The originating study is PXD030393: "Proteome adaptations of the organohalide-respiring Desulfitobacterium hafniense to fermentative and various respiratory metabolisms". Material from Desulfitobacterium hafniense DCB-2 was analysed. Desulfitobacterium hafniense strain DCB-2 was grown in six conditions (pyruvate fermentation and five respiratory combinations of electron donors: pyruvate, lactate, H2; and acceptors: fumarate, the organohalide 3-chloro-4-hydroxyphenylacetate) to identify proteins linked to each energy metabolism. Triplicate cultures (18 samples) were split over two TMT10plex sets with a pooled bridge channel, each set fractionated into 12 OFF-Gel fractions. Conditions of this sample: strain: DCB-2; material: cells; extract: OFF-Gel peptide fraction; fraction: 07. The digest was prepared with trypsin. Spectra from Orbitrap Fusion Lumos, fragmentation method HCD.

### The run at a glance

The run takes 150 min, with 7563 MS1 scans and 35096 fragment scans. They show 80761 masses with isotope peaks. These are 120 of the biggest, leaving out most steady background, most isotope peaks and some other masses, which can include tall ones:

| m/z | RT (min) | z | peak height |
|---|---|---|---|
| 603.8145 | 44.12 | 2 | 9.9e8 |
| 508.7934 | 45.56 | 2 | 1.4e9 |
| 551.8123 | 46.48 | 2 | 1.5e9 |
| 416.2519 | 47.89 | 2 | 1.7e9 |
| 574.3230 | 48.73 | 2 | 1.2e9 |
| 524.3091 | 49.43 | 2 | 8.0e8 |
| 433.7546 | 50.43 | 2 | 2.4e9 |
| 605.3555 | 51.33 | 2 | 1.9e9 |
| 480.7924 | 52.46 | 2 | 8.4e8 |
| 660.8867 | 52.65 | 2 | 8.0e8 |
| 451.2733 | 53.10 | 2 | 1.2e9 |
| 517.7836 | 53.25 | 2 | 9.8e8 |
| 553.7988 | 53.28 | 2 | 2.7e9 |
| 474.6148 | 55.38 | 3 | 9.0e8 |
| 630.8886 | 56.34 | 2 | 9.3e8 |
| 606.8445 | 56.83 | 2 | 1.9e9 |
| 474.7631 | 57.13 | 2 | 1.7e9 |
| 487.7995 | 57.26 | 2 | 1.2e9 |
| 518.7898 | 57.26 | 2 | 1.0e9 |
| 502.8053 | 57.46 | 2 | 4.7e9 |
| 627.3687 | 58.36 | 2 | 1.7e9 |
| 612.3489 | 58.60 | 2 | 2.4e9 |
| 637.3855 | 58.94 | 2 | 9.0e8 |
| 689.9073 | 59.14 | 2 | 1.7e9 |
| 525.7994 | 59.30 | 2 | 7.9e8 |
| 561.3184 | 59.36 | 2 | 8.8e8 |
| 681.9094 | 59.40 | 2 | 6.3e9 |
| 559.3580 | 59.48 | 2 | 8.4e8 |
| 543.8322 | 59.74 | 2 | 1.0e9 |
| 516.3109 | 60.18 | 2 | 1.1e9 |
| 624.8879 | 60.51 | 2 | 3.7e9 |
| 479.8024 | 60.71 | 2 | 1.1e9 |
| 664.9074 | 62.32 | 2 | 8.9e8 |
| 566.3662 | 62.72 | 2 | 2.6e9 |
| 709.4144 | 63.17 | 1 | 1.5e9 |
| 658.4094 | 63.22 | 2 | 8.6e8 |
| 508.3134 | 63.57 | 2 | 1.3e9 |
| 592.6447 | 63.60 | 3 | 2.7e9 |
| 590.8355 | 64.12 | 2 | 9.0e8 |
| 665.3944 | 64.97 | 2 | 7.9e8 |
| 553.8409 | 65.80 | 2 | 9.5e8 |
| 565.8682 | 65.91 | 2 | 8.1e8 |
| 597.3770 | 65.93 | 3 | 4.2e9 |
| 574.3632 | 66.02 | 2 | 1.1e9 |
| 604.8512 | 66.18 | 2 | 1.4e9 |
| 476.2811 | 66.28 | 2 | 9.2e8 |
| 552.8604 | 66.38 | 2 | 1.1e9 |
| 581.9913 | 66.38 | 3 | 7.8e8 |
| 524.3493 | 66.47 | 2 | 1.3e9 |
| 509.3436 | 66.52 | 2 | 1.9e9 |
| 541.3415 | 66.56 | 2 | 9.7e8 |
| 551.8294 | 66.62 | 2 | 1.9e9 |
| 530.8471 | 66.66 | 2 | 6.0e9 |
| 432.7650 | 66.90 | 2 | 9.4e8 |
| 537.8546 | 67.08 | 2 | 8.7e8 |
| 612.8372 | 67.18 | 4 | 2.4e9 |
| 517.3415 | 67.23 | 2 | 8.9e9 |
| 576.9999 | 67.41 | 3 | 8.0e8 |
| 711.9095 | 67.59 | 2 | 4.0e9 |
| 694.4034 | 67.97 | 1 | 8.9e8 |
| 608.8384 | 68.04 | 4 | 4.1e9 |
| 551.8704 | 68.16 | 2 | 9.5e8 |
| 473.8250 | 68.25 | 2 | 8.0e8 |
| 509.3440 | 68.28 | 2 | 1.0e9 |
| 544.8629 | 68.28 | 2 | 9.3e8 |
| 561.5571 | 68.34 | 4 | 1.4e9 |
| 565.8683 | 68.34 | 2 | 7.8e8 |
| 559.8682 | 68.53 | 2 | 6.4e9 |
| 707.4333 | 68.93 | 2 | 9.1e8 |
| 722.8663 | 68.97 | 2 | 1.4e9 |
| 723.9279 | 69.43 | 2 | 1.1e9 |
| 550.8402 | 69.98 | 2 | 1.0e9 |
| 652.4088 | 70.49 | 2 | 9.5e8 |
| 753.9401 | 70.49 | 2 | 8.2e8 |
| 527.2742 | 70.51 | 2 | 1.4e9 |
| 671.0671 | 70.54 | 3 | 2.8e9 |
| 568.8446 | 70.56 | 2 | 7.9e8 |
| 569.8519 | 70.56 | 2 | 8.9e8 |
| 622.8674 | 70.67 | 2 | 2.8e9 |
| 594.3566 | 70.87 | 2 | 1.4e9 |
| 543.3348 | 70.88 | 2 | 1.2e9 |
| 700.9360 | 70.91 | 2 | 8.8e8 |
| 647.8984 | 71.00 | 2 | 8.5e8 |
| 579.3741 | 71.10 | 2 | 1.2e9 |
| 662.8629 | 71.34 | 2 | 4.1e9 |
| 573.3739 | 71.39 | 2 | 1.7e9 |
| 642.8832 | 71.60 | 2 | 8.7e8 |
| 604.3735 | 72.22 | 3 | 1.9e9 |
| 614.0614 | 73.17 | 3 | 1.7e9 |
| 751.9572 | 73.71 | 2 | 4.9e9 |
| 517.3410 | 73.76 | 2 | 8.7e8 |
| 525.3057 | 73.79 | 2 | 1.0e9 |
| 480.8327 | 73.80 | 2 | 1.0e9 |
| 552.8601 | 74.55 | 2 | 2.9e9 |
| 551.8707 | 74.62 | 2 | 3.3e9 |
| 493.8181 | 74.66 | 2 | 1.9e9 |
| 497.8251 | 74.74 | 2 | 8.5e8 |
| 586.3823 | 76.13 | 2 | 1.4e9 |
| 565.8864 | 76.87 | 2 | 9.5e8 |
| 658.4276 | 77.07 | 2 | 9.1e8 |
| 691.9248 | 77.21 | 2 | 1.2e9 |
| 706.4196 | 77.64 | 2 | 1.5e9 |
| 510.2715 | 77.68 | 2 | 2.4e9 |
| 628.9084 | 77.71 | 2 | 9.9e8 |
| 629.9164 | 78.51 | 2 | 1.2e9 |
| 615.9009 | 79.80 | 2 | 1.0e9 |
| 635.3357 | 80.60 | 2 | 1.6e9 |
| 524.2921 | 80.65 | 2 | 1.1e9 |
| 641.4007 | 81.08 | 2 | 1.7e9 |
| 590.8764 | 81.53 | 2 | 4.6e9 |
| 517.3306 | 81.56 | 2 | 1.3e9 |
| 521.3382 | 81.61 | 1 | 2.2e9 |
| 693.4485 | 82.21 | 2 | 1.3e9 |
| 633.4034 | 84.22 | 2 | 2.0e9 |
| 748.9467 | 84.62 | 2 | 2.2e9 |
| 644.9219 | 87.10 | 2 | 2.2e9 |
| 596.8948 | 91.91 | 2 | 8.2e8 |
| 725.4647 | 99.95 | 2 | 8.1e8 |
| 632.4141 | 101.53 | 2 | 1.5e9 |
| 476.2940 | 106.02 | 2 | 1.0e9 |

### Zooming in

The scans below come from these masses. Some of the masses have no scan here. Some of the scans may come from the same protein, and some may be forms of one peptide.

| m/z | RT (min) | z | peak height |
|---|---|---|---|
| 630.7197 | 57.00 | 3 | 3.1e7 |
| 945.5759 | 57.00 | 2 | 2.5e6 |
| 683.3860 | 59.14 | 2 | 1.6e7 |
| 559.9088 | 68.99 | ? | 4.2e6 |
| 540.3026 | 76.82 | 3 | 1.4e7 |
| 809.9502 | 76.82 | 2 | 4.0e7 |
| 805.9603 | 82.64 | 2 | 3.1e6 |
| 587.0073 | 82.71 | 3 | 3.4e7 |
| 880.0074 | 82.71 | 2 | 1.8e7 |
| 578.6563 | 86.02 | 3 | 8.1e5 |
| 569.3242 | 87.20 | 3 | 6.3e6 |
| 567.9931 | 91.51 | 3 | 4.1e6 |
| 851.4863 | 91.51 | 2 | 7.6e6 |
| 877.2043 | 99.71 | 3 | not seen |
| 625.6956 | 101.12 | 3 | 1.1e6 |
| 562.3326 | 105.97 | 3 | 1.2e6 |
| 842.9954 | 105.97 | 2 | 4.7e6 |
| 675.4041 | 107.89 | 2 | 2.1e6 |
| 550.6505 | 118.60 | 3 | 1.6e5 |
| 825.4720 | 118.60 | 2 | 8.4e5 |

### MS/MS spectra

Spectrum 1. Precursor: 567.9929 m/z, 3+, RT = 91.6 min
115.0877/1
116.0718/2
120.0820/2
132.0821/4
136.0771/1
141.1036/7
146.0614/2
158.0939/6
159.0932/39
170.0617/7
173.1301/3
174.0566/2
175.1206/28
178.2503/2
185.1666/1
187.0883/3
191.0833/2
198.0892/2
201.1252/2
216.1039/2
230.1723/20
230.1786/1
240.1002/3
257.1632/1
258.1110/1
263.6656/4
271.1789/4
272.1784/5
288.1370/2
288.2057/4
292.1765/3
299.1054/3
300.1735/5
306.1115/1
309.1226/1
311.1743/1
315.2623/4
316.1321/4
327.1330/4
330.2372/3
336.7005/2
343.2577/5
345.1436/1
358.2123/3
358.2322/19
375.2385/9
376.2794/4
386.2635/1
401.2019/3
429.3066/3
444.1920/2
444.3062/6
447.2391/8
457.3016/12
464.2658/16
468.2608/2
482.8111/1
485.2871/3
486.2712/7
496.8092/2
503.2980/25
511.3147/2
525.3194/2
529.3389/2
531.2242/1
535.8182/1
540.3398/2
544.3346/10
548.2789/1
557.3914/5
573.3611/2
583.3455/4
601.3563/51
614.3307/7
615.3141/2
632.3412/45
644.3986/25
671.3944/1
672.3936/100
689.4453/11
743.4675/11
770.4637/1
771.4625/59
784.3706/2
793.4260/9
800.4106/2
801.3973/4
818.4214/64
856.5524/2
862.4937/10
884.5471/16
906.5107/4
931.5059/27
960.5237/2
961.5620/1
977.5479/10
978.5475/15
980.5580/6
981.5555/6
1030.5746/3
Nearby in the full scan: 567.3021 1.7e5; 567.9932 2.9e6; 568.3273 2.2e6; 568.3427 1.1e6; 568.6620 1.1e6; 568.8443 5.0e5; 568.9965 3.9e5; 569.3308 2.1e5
Proposed peptide: (+229.16)-QVSGAVLWEQSIR
How sure: 99%
Other possibilities: n/a
Fragment assignments: 158.0939 is y1-NH3; 159.0932 is imm W; 173.1301 is SI-CO internal; 175.1206 is y1; 201.1252 is SI internal; 230.1723 is whole tag; 240.1002 is EQ-H2O internal; 258.1110 is EQ internal; 271.1789 is y2-NH3; 272.1784 is LW-CO internal; 288.1370 is WE-CO internal; 288.2057 is y2; 300.1735 is LW internal; 316.1321 is WE internal; 327.1330 is EQS-H2O internal; 330.2372 is a1; 345.1436 is EQS internal; 358.2123 is y3-NH3; 358.2322 is b1; 375.2385 is y3; 401.2019 is y6-NH3²⁺; 429.3066 is a2; 444.1920 is WEQ internal; 457.3016 is b2; 485.2871 is y4-H2O; 486.2712 is y4-NH3; 503.2980 is y4; 531.2242 is WEQS internal; 544.3346 is b3; 573.3611 is a4; 583.3455 is b4-H2O; 601.3563 is b4; 614.3307 is y5-H2O; 615.3141 is y5-NH3; 632.3412 is y5; 644.3986 is a5; 672.3936 is b5; 743.4675 is a6; 771.4625 is b6; 800.4106 is y6-H2O; 801.3973 is y6-NH3; 818.4214 is y6; 856.5524 is a7; 884.5471 is b7; 931.5059 is y7; 1030.5746 is y8

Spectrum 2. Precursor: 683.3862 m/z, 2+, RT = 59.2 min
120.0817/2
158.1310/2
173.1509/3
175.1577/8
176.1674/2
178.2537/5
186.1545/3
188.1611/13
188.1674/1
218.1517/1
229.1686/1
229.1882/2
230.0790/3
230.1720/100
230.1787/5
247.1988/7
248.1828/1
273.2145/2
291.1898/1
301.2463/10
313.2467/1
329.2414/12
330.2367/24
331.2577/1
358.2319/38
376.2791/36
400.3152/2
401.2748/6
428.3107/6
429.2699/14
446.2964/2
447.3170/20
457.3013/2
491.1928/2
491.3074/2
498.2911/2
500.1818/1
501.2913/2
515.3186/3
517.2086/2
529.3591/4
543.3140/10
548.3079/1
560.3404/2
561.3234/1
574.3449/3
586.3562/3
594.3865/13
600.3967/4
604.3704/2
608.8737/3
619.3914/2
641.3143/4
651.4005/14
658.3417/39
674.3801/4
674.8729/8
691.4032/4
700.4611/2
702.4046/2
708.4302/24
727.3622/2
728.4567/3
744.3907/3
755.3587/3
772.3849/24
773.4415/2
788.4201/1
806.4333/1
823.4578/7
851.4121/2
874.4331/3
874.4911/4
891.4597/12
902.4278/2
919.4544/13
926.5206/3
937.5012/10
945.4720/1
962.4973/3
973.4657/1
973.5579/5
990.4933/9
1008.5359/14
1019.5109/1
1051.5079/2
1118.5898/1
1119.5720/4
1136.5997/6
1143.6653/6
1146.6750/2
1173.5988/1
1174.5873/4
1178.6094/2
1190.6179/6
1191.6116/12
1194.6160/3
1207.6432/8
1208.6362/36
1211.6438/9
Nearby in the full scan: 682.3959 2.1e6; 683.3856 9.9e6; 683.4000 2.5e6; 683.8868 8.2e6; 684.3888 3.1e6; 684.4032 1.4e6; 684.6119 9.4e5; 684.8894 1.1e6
Proposed peptide: (+229.16)-QANDNFAK(+229.16)
How sure: 99%
Other possibilities: n/a
Fragment assignments: 120.0817 is imm F; 230.0790 is ND internal; 230.1720 is whole tag; 330.2367 is a1; 358.2319 is b1; 376.2791 is y1; 401.2748 is a2; 429.2699 is b2; 447.3170 is y2; 491.1928 is NDNF internal; 515.3186 is a3; 543.3140 is b3; 594.3865 is y3; 641.3143 is b4-NH3; 658.3417 is b4; 674.3801 is prec-H2O²⁺; 674.8729 is prec-NH3²⁺; 691.4032 is y4-NH3; 708.4302 is y4; 744.3907 is a5; 755.3587 is b5-NH3; 772.3849 is b5; 806.4333 is y5-NH3; 823.4578 is y5; 891.4597 is a6; 902.4278 is b6-NH3; 919.4544 is b6; 937.5012 is y6; 962.4973 is a7; 973.4657 is b7-NH3; 990.4933 is b7; 1008.5359 is y7

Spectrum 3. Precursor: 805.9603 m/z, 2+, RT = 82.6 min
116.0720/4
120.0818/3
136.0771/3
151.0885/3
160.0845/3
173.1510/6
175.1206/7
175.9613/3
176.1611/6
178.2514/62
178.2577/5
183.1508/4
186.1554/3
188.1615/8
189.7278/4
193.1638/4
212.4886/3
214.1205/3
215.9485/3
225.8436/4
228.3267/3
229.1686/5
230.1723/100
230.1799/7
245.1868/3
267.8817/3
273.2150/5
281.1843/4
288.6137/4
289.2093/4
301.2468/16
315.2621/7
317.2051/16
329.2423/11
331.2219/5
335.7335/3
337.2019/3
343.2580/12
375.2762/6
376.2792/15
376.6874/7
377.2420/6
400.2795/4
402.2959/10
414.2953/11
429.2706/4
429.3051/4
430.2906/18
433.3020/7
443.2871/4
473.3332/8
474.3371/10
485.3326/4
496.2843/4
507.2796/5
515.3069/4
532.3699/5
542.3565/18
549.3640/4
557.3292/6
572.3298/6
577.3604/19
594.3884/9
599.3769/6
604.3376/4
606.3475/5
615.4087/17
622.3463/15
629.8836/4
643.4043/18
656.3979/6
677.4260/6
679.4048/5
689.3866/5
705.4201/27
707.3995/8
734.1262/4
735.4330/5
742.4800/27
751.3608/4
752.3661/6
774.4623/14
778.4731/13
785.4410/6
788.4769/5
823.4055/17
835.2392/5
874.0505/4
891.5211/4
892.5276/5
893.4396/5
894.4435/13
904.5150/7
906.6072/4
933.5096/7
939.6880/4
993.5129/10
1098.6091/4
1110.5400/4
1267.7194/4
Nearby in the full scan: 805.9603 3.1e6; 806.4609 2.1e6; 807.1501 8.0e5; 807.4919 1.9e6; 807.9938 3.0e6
Proposed peptide: (+229.16)-VNNVEFM(+15.99)VGK(+229.16)
How sure: 90%
Other possibilities: n/a
Fragment assignments: 120.0818 is imm F; 230.1723 is whole tag; 301.2468 is a1; 329.2423 is b1; 376.2792 is y1; 433.3020 is y2; 443.2871 is b2; 532.3699 is y3; 557.3292 is b3; 615.4087 is y4-CH4SO; 656.3979 is b4; 679.4048 is y4; 785.4410 is b5; 891.5211 is y6-CH4SO

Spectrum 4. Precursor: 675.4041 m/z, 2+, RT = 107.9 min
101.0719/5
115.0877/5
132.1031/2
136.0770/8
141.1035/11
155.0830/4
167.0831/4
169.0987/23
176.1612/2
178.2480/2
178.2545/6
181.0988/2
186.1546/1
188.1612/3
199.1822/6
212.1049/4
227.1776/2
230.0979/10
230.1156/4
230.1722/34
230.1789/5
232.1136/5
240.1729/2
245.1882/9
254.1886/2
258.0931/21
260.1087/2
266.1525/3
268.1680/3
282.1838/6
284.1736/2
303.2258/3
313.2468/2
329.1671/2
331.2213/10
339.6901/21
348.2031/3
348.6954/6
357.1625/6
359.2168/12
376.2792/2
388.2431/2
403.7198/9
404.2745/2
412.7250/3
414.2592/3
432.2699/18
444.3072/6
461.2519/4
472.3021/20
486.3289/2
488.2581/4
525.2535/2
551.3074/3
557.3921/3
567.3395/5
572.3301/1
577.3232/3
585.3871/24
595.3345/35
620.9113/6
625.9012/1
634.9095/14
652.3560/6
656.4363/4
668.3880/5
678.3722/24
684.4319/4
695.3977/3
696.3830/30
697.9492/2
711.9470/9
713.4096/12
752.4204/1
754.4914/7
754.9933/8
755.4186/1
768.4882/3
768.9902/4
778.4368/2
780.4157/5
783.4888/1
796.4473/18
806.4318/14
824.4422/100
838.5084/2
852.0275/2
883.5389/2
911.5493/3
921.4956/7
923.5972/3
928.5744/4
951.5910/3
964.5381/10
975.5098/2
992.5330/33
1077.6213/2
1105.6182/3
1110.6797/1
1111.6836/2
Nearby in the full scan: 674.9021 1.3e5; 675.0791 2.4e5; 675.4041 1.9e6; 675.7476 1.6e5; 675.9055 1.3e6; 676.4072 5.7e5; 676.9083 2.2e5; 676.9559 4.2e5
Proposed peptide: (+229.16)-TTYTQPAILL
How sure: 99%
Other possibilities: n/a
Fragment assignments: 101.0719 is imm Q; 132.1031 is y1; 136.0770 is imm Y; 227.1776 is y2-H2O; 230.1722 is whole tag; 245.1882 is y2; 282.1838 is PAI internal; 303.2258 is a1; 331.2213 is b1; 404.2745 is a2; 414.2592 is b2-H2O; 432.2699 is b2; 567.3395 is a3; 577.3232 is b3-H2O; 595.3345 is b3; 668.3880 is a4; 678.3722 is b4-H2O; 696.3830 is b4; 796.4473 is a5; 806.4318 is b5-H2O; 824.4422 is b5; 921.4956 is b6; 964.5381 is a7; 975.5098 is b7-NH3; 992.5330 is b7; 1077.6213 is a8; 1105.6182 is b8

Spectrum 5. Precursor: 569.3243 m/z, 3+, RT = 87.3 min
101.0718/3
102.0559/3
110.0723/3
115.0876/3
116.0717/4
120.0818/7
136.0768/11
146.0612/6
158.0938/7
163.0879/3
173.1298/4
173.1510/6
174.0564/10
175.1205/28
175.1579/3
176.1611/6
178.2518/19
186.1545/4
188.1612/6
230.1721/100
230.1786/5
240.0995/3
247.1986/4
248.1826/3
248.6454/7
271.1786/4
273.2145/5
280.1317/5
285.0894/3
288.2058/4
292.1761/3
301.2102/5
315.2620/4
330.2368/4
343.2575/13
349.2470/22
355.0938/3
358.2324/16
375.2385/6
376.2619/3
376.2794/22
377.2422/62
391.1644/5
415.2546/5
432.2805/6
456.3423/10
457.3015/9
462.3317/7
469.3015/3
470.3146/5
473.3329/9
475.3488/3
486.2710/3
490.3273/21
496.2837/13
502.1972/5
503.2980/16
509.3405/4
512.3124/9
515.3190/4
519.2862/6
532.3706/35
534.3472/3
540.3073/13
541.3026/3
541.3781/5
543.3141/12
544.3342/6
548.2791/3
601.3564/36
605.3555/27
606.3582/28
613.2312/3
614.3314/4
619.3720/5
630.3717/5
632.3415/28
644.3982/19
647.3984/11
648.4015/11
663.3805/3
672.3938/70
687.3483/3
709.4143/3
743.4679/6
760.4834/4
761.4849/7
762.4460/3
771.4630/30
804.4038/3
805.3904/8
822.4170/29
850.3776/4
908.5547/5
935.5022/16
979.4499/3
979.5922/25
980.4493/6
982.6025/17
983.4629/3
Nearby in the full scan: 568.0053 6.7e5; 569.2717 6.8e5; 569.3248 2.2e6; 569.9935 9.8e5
Relative to scan 1, the neutral mass is about 3.99 Da heavier. The peaks in common include scan 1's b4, b5, b6, y1, y2, y3, y4 and y5. Shifted by that mass: that scan's y6 to 822.4170, y7 to 935.5022.
Proposed peptide: (+229.16)-QVSGAVLW(+3.99)EQSIR
How sure: 90%
Other possibilities: n/a
Fragment assignments: 101.0718 is imm Q; 102.0559 is imm E; 158.0938 is y1-NH3; 175.1205 is y1; 230.1721 is whole tag; 271.1786 is y2-NH3; 288.2058 is y2; 330.2368 is a1; 358.2324 is b1; 375.2385 is y3; 457.3015 is b2; 486.2710 is y4-NH3; 503.2980 is y4; 544.3342 is b3; 601.3564 is b4; 614.3314 is y5-H2O; 632.3415 is y5; 644.3982 is a5; 672.3938 is b5; 743.4679 is a6; 771.4630 is b6; 804.4038 is y6-H2O; 805.3904 is y6-NH3; 822.4170 is y6; 935.5022 is y7

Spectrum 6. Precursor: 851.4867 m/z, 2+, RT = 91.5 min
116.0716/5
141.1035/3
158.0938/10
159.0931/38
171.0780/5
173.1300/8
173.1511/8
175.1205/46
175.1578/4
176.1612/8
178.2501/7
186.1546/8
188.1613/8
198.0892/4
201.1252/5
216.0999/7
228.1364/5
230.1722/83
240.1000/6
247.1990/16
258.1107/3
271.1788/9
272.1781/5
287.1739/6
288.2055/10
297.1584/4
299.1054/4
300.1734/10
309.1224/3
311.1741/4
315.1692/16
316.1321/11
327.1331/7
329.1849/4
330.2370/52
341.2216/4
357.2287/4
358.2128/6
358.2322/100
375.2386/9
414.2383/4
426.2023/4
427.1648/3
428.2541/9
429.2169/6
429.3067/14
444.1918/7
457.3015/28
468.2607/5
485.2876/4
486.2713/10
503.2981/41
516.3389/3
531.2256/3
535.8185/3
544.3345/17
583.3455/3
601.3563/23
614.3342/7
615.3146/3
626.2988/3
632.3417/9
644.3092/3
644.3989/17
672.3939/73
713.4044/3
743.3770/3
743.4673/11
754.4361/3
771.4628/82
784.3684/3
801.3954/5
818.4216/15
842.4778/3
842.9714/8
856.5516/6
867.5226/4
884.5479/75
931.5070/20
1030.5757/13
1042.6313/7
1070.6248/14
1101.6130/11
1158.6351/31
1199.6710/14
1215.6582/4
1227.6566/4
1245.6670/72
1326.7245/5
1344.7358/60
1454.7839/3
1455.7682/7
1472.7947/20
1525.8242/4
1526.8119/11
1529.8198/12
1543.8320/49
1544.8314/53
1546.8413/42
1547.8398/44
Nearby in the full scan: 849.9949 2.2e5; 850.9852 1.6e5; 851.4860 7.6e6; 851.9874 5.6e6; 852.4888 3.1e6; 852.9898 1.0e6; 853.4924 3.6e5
Same neutral mass as scan 1, in a different charge state and at about the same time. Shared peaks include scan 1's y1, y2, y3, y4, y5, y6, y7 and y8.
Proposed peptide: (+229.16)-QVSGAVLWEQSIR
How sure: 99%
Other possibilities: n/a
Fragment assignments: 158.0938 is y1-NH3; 159.0931 is imm W; 173.1300 is SI-CO internal; 175.1205 is y1; 198.0892 is QS-H2O internal; 201.1252 is SI internal; 216.0999 is QS internal; 228.1364 is GAV internal; 230.1722 is whole tag; 240.1000 is EQ-H2O internal; 258.1107 is EQ internal; 271.1788 is y2-NH3; 272.1781 is LW-CO internal; 288.2055 is y2; 300.1734 is LW internal; 311.1741 is QSI-H2O internal; 315.1692 is VSGA internal; 316.1321 is WE internal; 329.1849 is QSI internal; 330.2370 is a1; 341.2216 is GAVL internal; 357.2287 is y3-H2O; 358.2128 is y3-NH3; 358.2322 is b1; 375.2386 is y3; 429.2169 is LWE internal; 429.3067 is a2; 444.1918 is WEQ internal; 457.3015 is b2; 485.2876 is y4-H2O; 486.2713 is y4-NH3; 503.2981 is y4; 516.3389 is a3; 531.2256 is WEQS internal; 544.3345 is b3; 583.3455 is b4-H2O; 601.3563 is b4; 614.3342 is y5-H2O; 615.3146 is y5-NH3; 632.3417 is y5; 644.3989 is a5; 672.3939 is b5; 743.4673 is a6; 754.4361 is b6-NH3; 771.4628 is b6; 801.3954 is y6-NH3; 818.4216 is y6; 842.4778 is prec-H2O²⁺; 842.9714 is prec-NH3²⁺; 856.5516 is a7; 867.5226 is b7-NH3; 884.5479 is b7; 931.5070 is y7; 1030.5757 is y8; 1042.6313 is a8; 1070.6248 is b8; 1101.6130 is y9; 1158.6351 is y10; 1199.6710 is b9; 1227.6566 is y11-H2O; 1245.6670 is y11; 1326.7245 is y12-H2O; 1344.7358 is y12

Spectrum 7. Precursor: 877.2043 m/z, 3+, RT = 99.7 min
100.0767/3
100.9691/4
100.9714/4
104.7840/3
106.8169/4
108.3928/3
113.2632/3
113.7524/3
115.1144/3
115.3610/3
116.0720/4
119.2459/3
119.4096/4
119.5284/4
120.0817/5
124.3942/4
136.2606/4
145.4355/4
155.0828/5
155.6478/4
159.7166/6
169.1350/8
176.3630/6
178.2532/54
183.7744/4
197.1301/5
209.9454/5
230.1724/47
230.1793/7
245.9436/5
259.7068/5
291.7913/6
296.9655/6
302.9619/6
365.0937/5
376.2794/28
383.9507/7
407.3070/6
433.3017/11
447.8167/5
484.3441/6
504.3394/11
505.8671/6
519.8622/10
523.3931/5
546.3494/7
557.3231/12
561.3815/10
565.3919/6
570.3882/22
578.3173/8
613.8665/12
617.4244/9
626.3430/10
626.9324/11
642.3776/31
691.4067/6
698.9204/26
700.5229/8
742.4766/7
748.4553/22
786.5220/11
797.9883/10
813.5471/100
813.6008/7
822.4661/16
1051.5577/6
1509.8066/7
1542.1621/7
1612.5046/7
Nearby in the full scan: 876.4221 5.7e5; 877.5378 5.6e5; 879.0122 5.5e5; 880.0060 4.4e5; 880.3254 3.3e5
Proposed peptide: (+229.16)-K(+229.16)ILPGATLINVEDSSSLGK(+229.16)
How sure: 99%
Other possibilities: n/a
Fragment assignments: 230.1724 is whole tag; 376.2794 is y1; 407.3070 is b3²⁺; 433.3017 is y2; 484.3441 is b5²⁺; 519.8622 is b6²⁺; 561.3815 is b7-H2O²⁺; 570.3882 is b7²⁺; 626.9324 is b8²⁺; 700.5229 is b2; 813.6008 is b3; 1051.5577 is y8

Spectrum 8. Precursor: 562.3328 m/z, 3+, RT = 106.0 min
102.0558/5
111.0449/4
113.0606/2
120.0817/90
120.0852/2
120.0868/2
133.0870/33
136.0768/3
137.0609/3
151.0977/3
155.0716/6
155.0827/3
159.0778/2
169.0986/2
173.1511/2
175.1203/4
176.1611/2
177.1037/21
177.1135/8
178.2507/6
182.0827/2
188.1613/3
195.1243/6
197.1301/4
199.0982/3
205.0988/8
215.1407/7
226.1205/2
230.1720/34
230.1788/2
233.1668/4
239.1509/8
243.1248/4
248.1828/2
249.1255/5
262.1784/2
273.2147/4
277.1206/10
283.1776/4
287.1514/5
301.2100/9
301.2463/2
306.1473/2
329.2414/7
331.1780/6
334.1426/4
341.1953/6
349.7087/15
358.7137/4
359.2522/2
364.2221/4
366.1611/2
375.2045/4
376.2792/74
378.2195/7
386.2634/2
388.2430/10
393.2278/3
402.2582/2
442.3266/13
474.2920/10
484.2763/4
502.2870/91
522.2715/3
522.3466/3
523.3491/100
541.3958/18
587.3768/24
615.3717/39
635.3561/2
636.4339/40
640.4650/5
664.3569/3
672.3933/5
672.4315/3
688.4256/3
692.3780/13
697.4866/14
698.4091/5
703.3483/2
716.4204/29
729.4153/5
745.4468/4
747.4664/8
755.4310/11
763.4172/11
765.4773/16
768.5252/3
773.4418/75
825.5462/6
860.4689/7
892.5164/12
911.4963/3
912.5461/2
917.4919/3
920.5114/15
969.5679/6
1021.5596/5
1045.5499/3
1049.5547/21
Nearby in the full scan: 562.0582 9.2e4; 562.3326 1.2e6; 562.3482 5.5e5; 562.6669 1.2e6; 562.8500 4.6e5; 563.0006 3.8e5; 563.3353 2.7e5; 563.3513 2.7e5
Proposed peptide: (+229.16)-ASNITGFELFK(+229.16)
How sure: 99%
Other possibilities: n/a
Fragment assignments: 102.0558 is imm E; 120.0817 is imm F; 159.0778 is TG internal; 177.1037 is GF-CO internal; 197.1301 is IT-H2O internal; 205.0988 is GF internal; 215.1407 is IT internal; 230.1720 is whole tag; 249.1255 is FE-CO internal; 262.1784 is y2²⁺; 273.2147 is a1; 277.1206 is FE internal; 301.2100 is b1; 306.1473 is TGF internal; 334.1426 is GFE internal; 359.2522 is y1-NH3; 376.2792 is y1; 388.2430 is b2; 474.2920 is a3; 484.2763 is b3-H2O; 502.2870 is b3; 523.3491 is y2; 587.3768 is a4; 615.3717 is b4; 636.4339 is y3; 688.4256 is a5; 698.4091 is b5-H2O; 716.4204 is b5; 745.4468 is a6; 747.4664 is y4-H2O; 755.4310 is b6-H2O; 765.4773 is y4; 773.4418 is b6; 892.5164 is a7; 912.5461 is y5; 920.5114 is b7; 969.5679 is y6; 1021.5596 is a8; 1049.5547 is b8

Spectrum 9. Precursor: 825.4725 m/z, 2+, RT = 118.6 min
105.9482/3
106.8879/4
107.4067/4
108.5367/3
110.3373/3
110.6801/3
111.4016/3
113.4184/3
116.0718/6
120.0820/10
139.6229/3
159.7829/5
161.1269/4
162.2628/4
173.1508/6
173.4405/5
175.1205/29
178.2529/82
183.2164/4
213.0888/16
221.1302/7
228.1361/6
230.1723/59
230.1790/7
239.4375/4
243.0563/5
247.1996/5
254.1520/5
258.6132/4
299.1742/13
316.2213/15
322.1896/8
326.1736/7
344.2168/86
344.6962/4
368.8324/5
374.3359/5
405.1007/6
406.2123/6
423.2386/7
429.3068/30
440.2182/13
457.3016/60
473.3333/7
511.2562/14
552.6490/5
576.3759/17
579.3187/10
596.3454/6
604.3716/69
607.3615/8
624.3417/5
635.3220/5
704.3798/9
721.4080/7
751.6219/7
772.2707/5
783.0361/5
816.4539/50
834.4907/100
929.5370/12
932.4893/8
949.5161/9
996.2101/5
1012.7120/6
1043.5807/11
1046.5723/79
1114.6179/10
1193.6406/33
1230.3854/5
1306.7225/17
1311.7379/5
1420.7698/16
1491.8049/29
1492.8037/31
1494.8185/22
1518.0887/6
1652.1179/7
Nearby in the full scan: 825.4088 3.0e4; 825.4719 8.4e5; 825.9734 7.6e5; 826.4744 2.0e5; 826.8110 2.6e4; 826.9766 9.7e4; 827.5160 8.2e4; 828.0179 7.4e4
Proposed peptide: (+229.16)-NLFPDLNALTFR
How sure: 99%
Other possibilities: n/a
Fragment assignments: 120.0820 is imm F; 175.1205 is y1; 213.0888 is PD internal; 228.1361 is LN internal; 230.1723 is whole tag; 299.1742 is LNA internal; 316.2213 is a1; 322.1896 is y2; 326.1736 is PDL internal; 344.2168 is b1; 406.2123 is y3-NH3; 423.2386 is y3; 429.3068 is a2; 440.2182 is PDLN internal; 457.3016 is b2; 511.2562 is PDLNA internal; 576.3759 is a3; 604.3716 is b3; 607.3615 is y5; 624.3417 is PDLNAL internal; 704.3798 is y6-NH3; 721.4080 is y6; 816.4539 is b5; 834.4907 is y7; 929.5370 is b6; 932.4893 is y8-NH3; 949.5161 is y8; 1043.5807 is b7; 1046.5723 is y9; 1114.6179 is b8; 1193.6406 is y10; 1306.7225 is y11; 1311.7379 is b10-NH3

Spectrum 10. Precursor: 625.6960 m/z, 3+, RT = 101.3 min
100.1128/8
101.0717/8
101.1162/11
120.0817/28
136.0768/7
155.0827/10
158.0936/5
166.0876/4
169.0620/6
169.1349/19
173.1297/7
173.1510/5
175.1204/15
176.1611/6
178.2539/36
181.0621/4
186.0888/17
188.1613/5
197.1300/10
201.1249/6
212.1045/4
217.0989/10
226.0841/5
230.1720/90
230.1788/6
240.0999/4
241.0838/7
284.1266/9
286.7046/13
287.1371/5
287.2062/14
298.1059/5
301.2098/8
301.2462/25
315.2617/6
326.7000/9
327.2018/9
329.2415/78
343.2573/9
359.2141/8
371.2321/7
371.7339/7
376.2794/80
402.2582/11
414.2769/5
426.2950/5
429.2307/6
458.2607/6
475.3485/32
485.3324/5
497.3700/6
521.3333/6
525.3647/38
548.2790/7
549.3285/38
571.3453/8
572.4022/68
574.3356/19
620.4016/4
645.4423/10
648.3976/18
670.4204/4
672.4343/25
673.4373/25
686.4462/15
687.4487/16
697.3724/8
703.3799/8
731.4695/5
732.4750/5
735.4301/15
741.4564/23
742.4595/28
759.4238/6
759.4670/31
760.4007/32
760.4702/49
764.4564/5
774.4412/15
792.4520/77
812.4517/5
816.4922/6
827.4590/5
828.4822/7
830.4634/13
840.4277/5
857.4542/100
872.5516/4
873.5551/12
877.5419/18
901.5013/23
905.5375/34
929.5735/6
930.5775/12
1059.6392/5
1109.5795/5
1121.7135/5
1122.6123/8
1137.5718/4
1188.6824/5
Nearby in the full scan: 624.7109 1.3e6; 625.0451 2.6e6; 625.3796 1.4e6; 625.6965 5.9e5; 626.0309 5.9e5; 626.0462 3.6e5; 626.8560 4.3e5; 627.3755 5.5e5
Proposed peptide: (+229.16)-ATFVSGLLPGETGQIR
How sure: 99%
Other possibilities: n/a
Fragment assignments: 101.0717 is imm Q; 120.0817 is imm F; 158.0936 is y1-NH3; 175.1204 is y1; 230.1720 is whole tag; 284.1266 is PGE internal; 287.1371 is TGQ internal; 301.2098 is b1; 371.2321 is SGLL internal; 402.2582 is b2; 429.2307 is y8²⁺; 521.3333 is a3; 549.3285 is b3; 574.3356 is y5; 620.4016 is a4; 648.3976 is b4; 703.3799 is y6; 735.4301 is b5; 760.4007 is y7; 764.4564 is a6; 774.4412 is b6-H2O; 792.4520 is b6; 840.4277 is y8-NH3; 857.4542 is y8; 877.5419 is a7; 905.5375 is b7
Further peaks fit a co-eluting peptide: (+229.16)-VPVFSLGQENPVK(+229.16), charge 3, m/z 624.71; its peaks: 376.2794 is y1; 426.2950 is b2; 475.3485 is y2; 525.3647 is b3; 572.4022 is y3; 672.4343 is b4; 686.4462 is y4; 759.4670 is b5; 872.5516 is b6; 929.5735 is b7

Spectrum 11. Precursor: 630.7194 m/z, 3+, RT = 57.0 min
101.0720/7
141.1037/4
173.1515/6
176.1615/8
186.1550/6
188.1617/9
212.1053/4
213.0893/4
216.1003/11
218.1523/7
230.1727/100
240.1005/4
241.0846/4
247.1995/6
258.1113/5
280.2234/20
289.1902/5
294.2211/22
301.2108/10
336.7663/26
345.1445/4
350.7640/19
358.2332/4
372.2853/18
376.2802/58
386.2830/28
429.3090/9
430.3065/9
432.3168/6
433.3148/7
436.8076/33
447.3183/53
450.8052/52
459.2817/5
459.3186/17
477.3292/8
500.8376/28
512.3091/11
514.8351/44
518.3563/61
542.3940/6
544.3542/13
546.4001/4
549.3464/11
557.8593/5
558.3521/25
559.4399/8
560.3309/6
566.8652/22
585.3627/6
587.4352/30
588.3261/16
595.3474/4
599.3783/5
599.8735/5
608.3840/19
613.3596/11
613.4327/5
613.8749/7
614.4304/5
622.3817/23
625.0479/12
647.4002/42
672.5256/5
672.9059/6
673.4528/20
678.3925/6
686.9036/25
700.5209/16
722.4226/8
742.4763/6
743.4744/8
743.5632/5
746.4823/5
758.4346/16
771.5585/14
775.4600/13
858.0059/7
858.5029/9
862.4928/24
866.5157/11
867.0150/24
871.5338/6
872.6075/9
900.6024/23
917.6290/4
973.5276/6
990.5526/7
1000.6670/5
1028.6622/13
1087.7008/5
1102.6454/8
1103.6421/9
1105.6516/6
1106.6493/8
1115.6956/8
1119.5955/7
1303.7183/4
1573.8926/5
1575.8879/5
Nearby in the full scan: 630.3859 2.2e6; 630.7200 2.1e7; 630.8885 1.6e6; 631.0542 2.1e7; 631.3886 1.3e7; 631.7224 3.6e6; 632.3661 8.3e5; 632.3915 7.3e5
Proposed peptide: (+229.16)-K(+229.16)LAEQSQEAAK(+229.16)
How sure: 99%
Other possibilities: n/a
Fragment assignments: 101.0720 is imm Q; 216.1003 is QS internal; 230.1727 is whole tag; 240.1005 is EQ-H2O internal; 258.1113 is EQ internal; 294.2211 is b1²⁺; 345.1445 is EQS internal; 350.7640 is b2²⁺; 376.2802 is y1; 386.2830 is b3²⁺; 429.3090 is y2-H2O; 447.3183 is y2; 450.8052 is b4²⁺; 514.8351 is b5²⁺; 518.3563 is y3; 549.3464 is b6-H2O²⁺; 558.3521 is b6²⁺; 559.4399 is a1; 587.4352 is b1; 622.3817 is b7²⁺; 625.0479 is prec-NH3³⁺; 647.4002 is y4; 672.5256 is a2; 678.3925 is b8-NH3²⁺; 686.9036 is b8²⁺; 700.5209 is b2; 722.4226 is b9²⁺; 743.5632 is a3; 758.4346 is y5-NH3; 771.5585 is b3; 775.4600 is y5; 862.4928 is y6; 872.6075 is a4; 900.6024 is b4; 973.5276 is y7-NH3; 990.5526 is y7; 1000.6670 is a5; 1028.6622 is b5; 1087.7008 is a6; 1115.6956 is b6; 1119.5955 is y8; 1303.7183 is y10

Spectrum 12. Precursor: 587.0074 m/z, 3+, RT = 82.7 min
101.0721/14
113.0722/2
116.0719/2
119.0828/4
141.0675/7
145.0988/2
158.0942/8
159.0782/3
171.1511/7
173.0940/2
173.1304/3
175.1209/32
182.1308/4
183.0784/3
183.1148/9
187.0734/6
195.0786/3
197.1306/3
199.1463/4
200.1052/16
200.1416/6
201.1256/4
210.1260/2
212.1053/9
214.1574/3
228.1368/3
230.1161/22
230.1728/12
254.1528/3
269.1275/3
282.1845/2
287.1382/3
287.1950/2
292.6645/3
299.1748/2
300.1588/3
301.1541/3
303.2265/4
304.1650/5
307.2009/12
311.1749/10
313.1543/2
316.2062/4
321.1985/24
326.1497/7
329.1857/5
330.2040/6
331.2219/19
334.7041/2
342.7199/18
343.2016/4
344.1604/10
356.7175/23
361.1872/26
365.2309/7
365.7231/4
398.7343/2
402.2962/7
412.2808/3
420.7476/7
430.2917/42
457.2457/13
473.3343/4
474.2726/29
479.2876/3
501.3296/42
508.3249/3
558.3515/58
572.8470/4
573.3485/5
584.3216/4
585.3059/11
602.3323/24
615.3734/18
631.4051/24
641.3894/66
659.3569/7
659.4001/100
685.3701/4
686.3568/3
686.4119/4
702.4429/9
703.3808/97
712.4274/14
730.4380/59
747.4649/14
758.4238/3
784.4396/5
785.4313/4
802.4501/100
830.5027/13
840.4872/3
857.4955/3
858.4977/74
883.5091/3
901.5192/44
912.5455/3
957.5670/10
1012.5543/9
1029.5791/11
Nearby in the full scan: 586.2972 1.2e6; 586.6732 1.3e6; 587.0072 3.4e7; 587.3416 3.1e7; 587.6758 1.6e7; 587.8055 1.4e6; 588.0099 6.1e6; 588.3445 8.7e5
Proposed peptide: (+229.16)-TVAGTAQVVTQLGER
How sure: 99%
Other possibilities: n/a
Fragment assignments: 101.0721 is imm Q; 141.0675 is GT-H2O internal; 145.0988 is TA-CO internal; 158.0942 is y1-NH3; 159.0782 is GT internal; 171.1511 is VV-CO internal; 173.0940 is TA internal; 173.1304 is VT-CO internal; 175.1209 is y1; 183.1148 is VT-H2O internal; 187.0734 is GE internal; 199.1463 is VV internal; 200.1052 is AQ internal; 200.1416 is QV-CO internal; 201.1256 is VT internal; 212.1053 is TQ-H2O internal; 228.1368 is QV internal; 230.1161 is TQ internal; 230.1728 is whole tag; 287.1382 is y2-NH3; 292.6645 is y5-H2O²⁺; 299.1748 is AQV internal; 300.1588 is LGE internal; 301.1541 is TAQ internal; 303.2265 is a1; 304.1650 is y2; 311.1749 is VTQ-H2O internal; 329.1857 is VTQ internal; 331.2219 is b1; 343.2016 is TQL internal; 344.1604 is y3-NH3; 361.1872 is y3; 402.2962 is a2; 412.2808 is b2-H2O; 430.2917 is b2; 457.2457 is y4-NH3; 473.3343 is a3; 474.2726 is y4; 501.3296 is b3; 558.3515 is b4; 584.3216 is y5-H2O; 585.3059 is y5-NH3; 602.3323 is y5; 631.4051 is a5; 641.3894 is b5-H2O; 659.4001 is b5; 685.3701 is y6-H2O; 686.3568 is y6-NH3; 702.4429 is a6; 703.3808 is y6; 712.4274 is b6-H2O; 730.4380 is b6; 784.4396 is y7-H2O; 785.4313 is y7-NH3; 802.4501 is y7; 830.5027 is a7; 840.4872 is b7-H2O; 858.4977 is b7; 883.5091 is y8-H2O; 901.5192 is y8; 957.5670 is b8; 1012.5543 is y9-NH3; 1029.5791 is y9

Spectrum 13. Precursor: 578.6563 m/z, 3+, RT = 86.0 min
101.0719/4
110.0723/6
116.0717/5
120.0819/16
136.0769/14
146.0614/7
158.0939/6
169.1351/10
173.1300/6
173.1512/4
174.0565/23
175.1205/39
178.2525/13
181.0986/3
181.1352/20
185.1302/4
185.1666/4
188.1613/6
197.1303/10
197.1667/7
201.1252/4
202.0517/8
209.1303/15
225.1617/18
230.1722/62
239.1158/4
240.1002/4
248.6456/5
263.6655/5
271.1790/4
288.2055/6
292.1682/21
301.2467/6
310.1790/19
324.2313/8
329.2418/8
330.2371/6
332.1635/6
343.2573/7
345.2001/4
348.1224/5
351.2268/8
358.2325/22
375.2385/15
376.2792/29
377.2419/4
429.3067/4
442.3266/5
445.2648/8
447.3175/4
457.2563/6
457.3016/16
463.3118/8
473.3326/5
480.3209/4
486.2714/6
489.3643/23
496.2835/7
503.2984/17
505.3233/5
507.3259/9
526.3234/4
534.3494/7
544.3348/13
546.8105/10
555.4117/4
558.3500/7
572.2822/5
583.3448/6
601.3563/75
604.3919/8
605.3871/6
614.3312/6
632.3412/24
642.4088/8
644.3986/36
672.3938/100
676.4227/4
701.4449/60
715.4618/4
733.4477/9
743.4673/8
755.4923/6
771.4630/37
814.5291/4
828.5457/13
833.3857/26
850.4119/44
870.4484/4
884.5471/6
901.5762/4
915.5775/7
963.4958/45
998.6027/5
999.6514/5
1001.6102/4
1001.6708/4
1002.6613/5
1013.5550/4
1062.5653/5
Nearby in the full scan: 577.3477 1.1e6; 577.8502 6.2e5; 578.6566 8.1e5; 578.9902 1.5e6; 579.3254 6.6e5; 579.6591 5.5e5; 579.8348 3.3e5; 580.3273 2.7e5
Against scan 6, the neutral mass is about 31.99 Da heavier. The peaks in common include that scan's b5, b6, b7, y1, y2, y3, y4 and y5. Moved by the same mass: that scan's y6 to 850.4119, y7 to 963.4958, y8 to 1062.5653.
Proposed peptide: (+229.16)-QVSGAVLW(+31.99)EQSIR
How sure: 90%
Other possibilities: n/a
Fragment assignments: 101.0719 is imm Q; 158.0939 is y1-NH3; 173.1300 is SI-CO internal; 175.1205 is y1; 201.1252 is SI internal; 230.1722 is whole tag; 271.1790 is y2-NH3; 288.2055 is y2; 330.2371 is a1; 332.1635 is LW(+31.99) internal; 348.1224 is W(+31.99)E internal; 358.2325 is b1; 375.2385 is y3; 429.3067 is a2; 457.3016 is b2; 486.2714 is y4-NH3; 503.2984 is y4; 526.3234 is b3-H2O; 544.3348 is b3; 583.3448 is b4-H2O; 601.3563 is b4; 614.3312 is y5-H2O; 632.3412 is y5; 644.3986 is a5; 672.3938 is b5; 743.4673 is a6; 771.4630 is b6; 833.3857 is y6-NH3; 850.4119 is y6; 884.5471 is b7; 963.4958 is y7; 1062.5653 is y8

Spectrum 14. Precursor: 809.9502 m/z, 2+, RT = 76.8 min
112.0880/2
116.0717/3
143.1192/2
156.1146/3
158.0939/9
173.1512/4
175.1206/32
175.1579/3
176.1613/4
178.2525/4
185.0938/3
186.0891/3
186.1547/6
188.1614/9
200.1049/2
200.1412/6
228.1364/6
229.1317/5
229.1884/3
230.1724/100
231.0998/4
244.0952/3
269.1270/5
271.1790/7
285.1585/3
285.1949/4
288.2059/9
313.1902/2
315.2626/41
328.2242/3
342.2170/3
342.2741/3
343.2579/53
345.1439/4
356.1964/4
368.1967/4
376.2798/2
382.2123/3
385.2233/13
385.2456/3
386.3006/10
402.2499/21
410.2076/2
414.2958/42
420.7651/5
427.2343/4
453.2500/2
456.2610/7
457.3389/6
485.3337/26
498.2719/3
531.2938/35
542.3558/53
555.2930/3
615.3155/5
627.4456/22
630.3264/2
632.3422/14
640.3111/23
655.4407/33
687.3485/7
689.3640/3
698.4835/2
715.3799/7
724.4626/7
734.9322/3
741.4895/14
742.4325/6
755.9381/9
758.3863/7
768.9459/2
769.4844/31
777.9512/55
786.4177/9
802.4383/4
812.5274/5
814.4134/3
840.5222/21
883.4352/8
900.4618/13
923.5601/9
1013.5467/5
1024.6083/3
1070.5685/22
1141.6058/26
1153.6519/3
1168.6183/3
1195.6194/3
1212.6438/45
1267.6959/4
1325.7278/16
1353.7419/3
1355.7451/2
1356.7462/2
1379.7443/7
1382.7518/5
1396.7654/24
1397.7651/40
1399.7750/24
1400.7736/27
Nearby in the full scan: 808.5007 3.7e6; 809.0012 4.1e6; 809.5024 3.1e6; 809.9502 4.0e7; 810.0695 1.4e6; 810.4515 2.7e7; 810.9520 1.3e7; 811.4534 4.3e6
Proposed peptide: (+229.16)-LAAGINAM(+15.99)TENLR
How sure: 99%
Other possibilities: n/a
Fragment assignments: 112.0880 is imm R-NH3; 158.0939 is y1-NH3; 175.1206 is y1; 186.0891 is NA internal; 200.1049 is AAG internal; 200.1412 is IN-CO internal; 228.1364 is IN internal; 230.1724 is whole tag; 231.0998 is TE internal; 244.0952 is EN internal; 271.1790 is y2-NH3; 285.1585 is GIN internal; 288.2059 is y2; 313.1902 is AAGI internal; 315.2626 is a1; 343.2579 is b1; 345.1439 is TEN internal; 356.1964 is AGIN internal; 385.2233 is y3-NH3; 386.3006 is a2; 402.2499 is y3; 414.2958 is b2; 457.3389 is a3; 485.3337 is b3; 531.2938 is y4; 542.3558 is b4; 615.3155 is y5-NH3; 627.4456 is a5; 632.3422 is y5; 655.4407 is b5; 715.3799 is y6-CH4SO; 741.4895 is a6; 769.4844 is b6; 777.9512 is prec-CH4SO²⁺; 786.4177 is y7-CH4SO; 812.5274 is a7; 840.5222 is b7; 900.4618 is y8-CH4SO; 923.5601 is b8-CH4SO; 1013.5467 is y9-CH4SO; 1024.6083 is b9-CH4SO; 1070.5685 is y10-CH4SO; 1141.6058 is y11-CH4SO; 1153.6519 is b10-CH4SO; 1212.6438 is y12-CH4SO; 1267.6959 is b11-CH4SO

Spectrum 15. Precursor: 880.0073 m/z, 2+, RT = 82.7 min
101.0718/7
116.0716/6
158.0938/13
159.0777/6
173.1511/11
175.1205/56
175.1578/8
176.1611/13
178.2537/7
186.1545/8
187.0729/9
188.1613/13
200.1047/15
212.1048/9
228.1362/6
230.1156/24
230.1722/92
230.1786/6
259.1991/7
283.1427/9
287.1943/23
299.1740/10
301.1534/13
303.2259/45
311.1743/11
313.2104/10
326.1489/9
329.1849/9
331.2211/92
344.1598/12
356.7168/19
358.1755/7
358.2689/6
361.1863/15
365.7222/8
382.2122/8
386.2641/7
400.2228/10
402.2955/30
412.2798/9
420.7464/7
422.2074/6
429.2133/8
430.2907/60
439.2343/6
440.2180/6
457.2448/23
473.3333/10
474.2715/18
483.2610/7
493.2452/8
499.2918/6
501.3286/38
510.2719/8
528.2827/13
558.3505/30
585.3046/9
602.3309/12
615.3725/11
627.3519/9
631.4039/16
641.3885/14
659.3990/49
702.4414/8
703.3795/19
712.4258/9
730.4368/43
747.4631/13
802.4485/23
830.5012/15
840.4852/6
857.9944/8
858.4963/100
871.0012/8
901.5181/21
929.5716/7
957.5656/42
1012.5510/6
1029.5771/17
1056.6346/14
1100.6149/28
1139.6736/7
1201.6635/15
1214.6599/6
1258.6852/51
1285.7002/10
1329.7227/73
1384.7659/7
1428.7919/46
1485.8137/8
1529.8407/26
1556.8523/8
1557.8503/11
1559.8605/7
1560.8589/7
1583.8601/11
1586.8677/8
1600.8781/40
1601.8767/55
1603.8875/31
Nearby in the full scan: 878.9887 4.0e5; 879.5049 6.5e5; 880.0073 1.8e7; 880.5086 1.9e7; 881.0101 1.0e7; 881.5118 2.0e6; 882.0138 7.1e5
Same neutral mass as scan 12, at another charge and at about the same time. The peaks in common include scan 12's y1, y3, y4, y5, y6, y7, y8 and y9.
Proposed peptide: (+229.16)-TVAGTAQVVTQLGER
How sure: 99%
Other possibilities: n/a
Fragment assignments: 101.0718 is imm Q; 158.0938 is y1-NH3; 159.0777 is GT internal; 175.1205 is y1; 187.0729 is GE internal; 200.1047 is AQ internal; 212.1048 is TQ-H2O internal; 228.1362 is QV internal; 230.1156 is TQ internal; 230.1722 is whole tag; 283.1427 is TAQ-H2O internal; 299.1740 is AQV internal; 301.1534 is TAQ internal; 303.2259 is a1; 311.1743 is VTQ-H2O internal; 329.1849 is VTQ internal; 331.2211 is b1; 344.1598 is y3-NH3; 358.1755 is GTAQ internal; 361.1863 is y3; 400.2228 is TAQV internal; 402.2955 is a2; 412.2798 is b2-H2O; 430.2907 is b2; 457.2448 is y4-NH3; 473.3333 is a3; 474.2715 is y4; 501.3286 is b3; 558.3505 is b4; 585.3046 is y5-NH3; 602.3309 is y5; 631.4039 is a5; 641.3885 is b5-H2O; 659.3990 is b5; 702.4414 is a6; 703.3795 is y6; 712.4258 is b6-H2O; 730.4368 is b6; 802.4485 is y7; 830.5012 is a7; 840.4852 is b7-H2O; 858.4963 is b7; 871.0012 is prec-H2O²⁺; 901.5181 is y8; 929.5716 is a8; 957.5656 is b8; 1012.5510 is y9-NH3; 1029.5771 is y9; 1056.6346 is b9; 1100.6149 is y10; 1139.6736 is b10-H2O; 1201.6635 is y11; 1258.6852 is y12; 1329.7227 is y13; 1428.7919 is y14

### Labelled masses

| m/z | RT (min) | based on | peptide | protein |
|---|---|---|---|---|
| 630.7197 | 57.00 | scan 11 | (+229.16)-K(+229.16)LAEQSQEAAK(+229.16) | Methyl-accepting chemotaxis sensory transducer (B8FS10) |
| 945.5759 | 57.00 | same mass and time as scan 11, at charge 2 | (+229.16)-K(+229.16)LAEQSQEAAK(+229.16) | Methyl-accepting chemotaxis sensory transducer (B8FS10) |
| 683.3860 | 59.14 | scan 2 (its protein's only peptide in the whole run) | (+229.16)-QANDNFAK(+229.16) | Probable membrane transporter protein (B8G1C6) (rests on one peptide) |
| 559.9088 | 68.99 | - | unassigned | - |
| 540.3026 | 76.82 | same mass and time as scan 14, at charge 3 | (+229.16)-LAAGINAM(+15.99)TENLR | Methyl-accepting chemotaxis sensory transducer (B8FS10) |
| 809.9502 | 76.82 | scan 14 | (+229.16)-LAAGINAM(+15.99)TENLR | Methyl-accepting chemotaxis sensory transducer (B8FS10) |
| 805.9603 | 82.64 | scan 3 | (+229.16)-VNNVEFM(+15.99)VGK(+229.16) | RNA methyltransferase, TrmA family (B8FPA8) |
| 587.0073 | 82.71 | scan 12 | (+229.16)-TVAGTAQVVTQLGER | Methyl-accepting chemotaxis sensory transducer (B8FS10) |
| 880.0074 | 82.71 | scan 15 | (+229.16)-TVAGTAQVVTQLGER | Methyl-accepting chemotaxis sensory transducer (B8FS10) |
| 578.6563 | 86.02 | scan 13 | (+229.16)-QVSGAVLW(+31.99)EQSIR | Malonyl CoA-acyl carrier protein transacylase (B8FRS4) |
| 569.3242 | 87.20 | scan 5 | (+229.16)-QVSGAVLW(+3.99)EQSIR | Malonyl CoA-acyl carrier protein transacylase (B8FRS4) |
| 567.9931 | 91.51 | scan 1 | (+229.16)-QVSGAVLWEQSIR | Malonyl CoA-acyl carrier protein transacylase (B8FRS4) |
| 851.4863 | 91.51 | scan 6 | (+229.16)-QVSGAVLWEQSIR | Malonyl CoA-acyl carrier protein transacylase (B8FRS4) |
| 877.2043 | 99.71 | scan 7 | (+229.16)-K(+229.16)ILPGATLINVEDSSSLGK(+229.16) | Malonyl CoA-acyl carrier protein transacylase (B8FRS4) |
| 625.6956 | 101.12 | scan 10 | (+229.16)-ATFVSGLLPGETGQIR | RNA methyltransferase, TrmA family (B8FPA8) |
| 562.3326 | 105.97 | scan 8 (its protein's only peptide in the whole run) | (+229.16)-ASNITGFELFK(+229.16) | Transcriptional regulator, Crp/Fnr family (B8FWH5) (rests on one peptide) |
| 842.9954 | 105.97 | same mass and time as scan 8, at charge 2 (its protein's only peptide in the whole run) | (+229.16)-ASNITGFELFK(+229.16) | Transcriptional regulator, Crp/Fnr family (B8FWH5) (rests on one peptide) |
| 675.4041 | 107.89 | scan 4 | (+229.16)-TTYTQPAILL | Malonyl CoA-acyl carrier protein transacylase (B8FRS4) |
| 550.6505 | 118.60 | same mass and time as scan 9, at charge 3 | (+229.16)-NLFPDLNALTFR | RNA methyltransferase, TrmA family (B8FPA8) |
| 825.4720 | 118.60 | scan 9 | (+229.16)-NLFPDLNALTFR | RNA methyltransferase, TrmA family (B8FPA8) |

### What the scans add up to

- Scans 1, 4, 5, 6, 7 and 13: 3 peptides of Malonyl CoA-acyl carrier protein transacylase (Dhaf_3818, B8FRS4). These scans cover residues 58-67, 250-262 and 287-305 of its 313 residues.
- Scans 3, 9 and 10: 3 peptides of RNA methyltransferase, TrmA family (Dhaf_1583, B8FPA8). These scans cover residues 43-58, 196-207 and 344-353 of its 446 residues.
- Scans 11, 12, 14 and 15: 3 peptides of Methyl-accepting chemotaxis sensory transducer (Dhaf_2112, B8FS10). These scans cover residues 250-262, 369-383 and 431-441 of its 571 residues.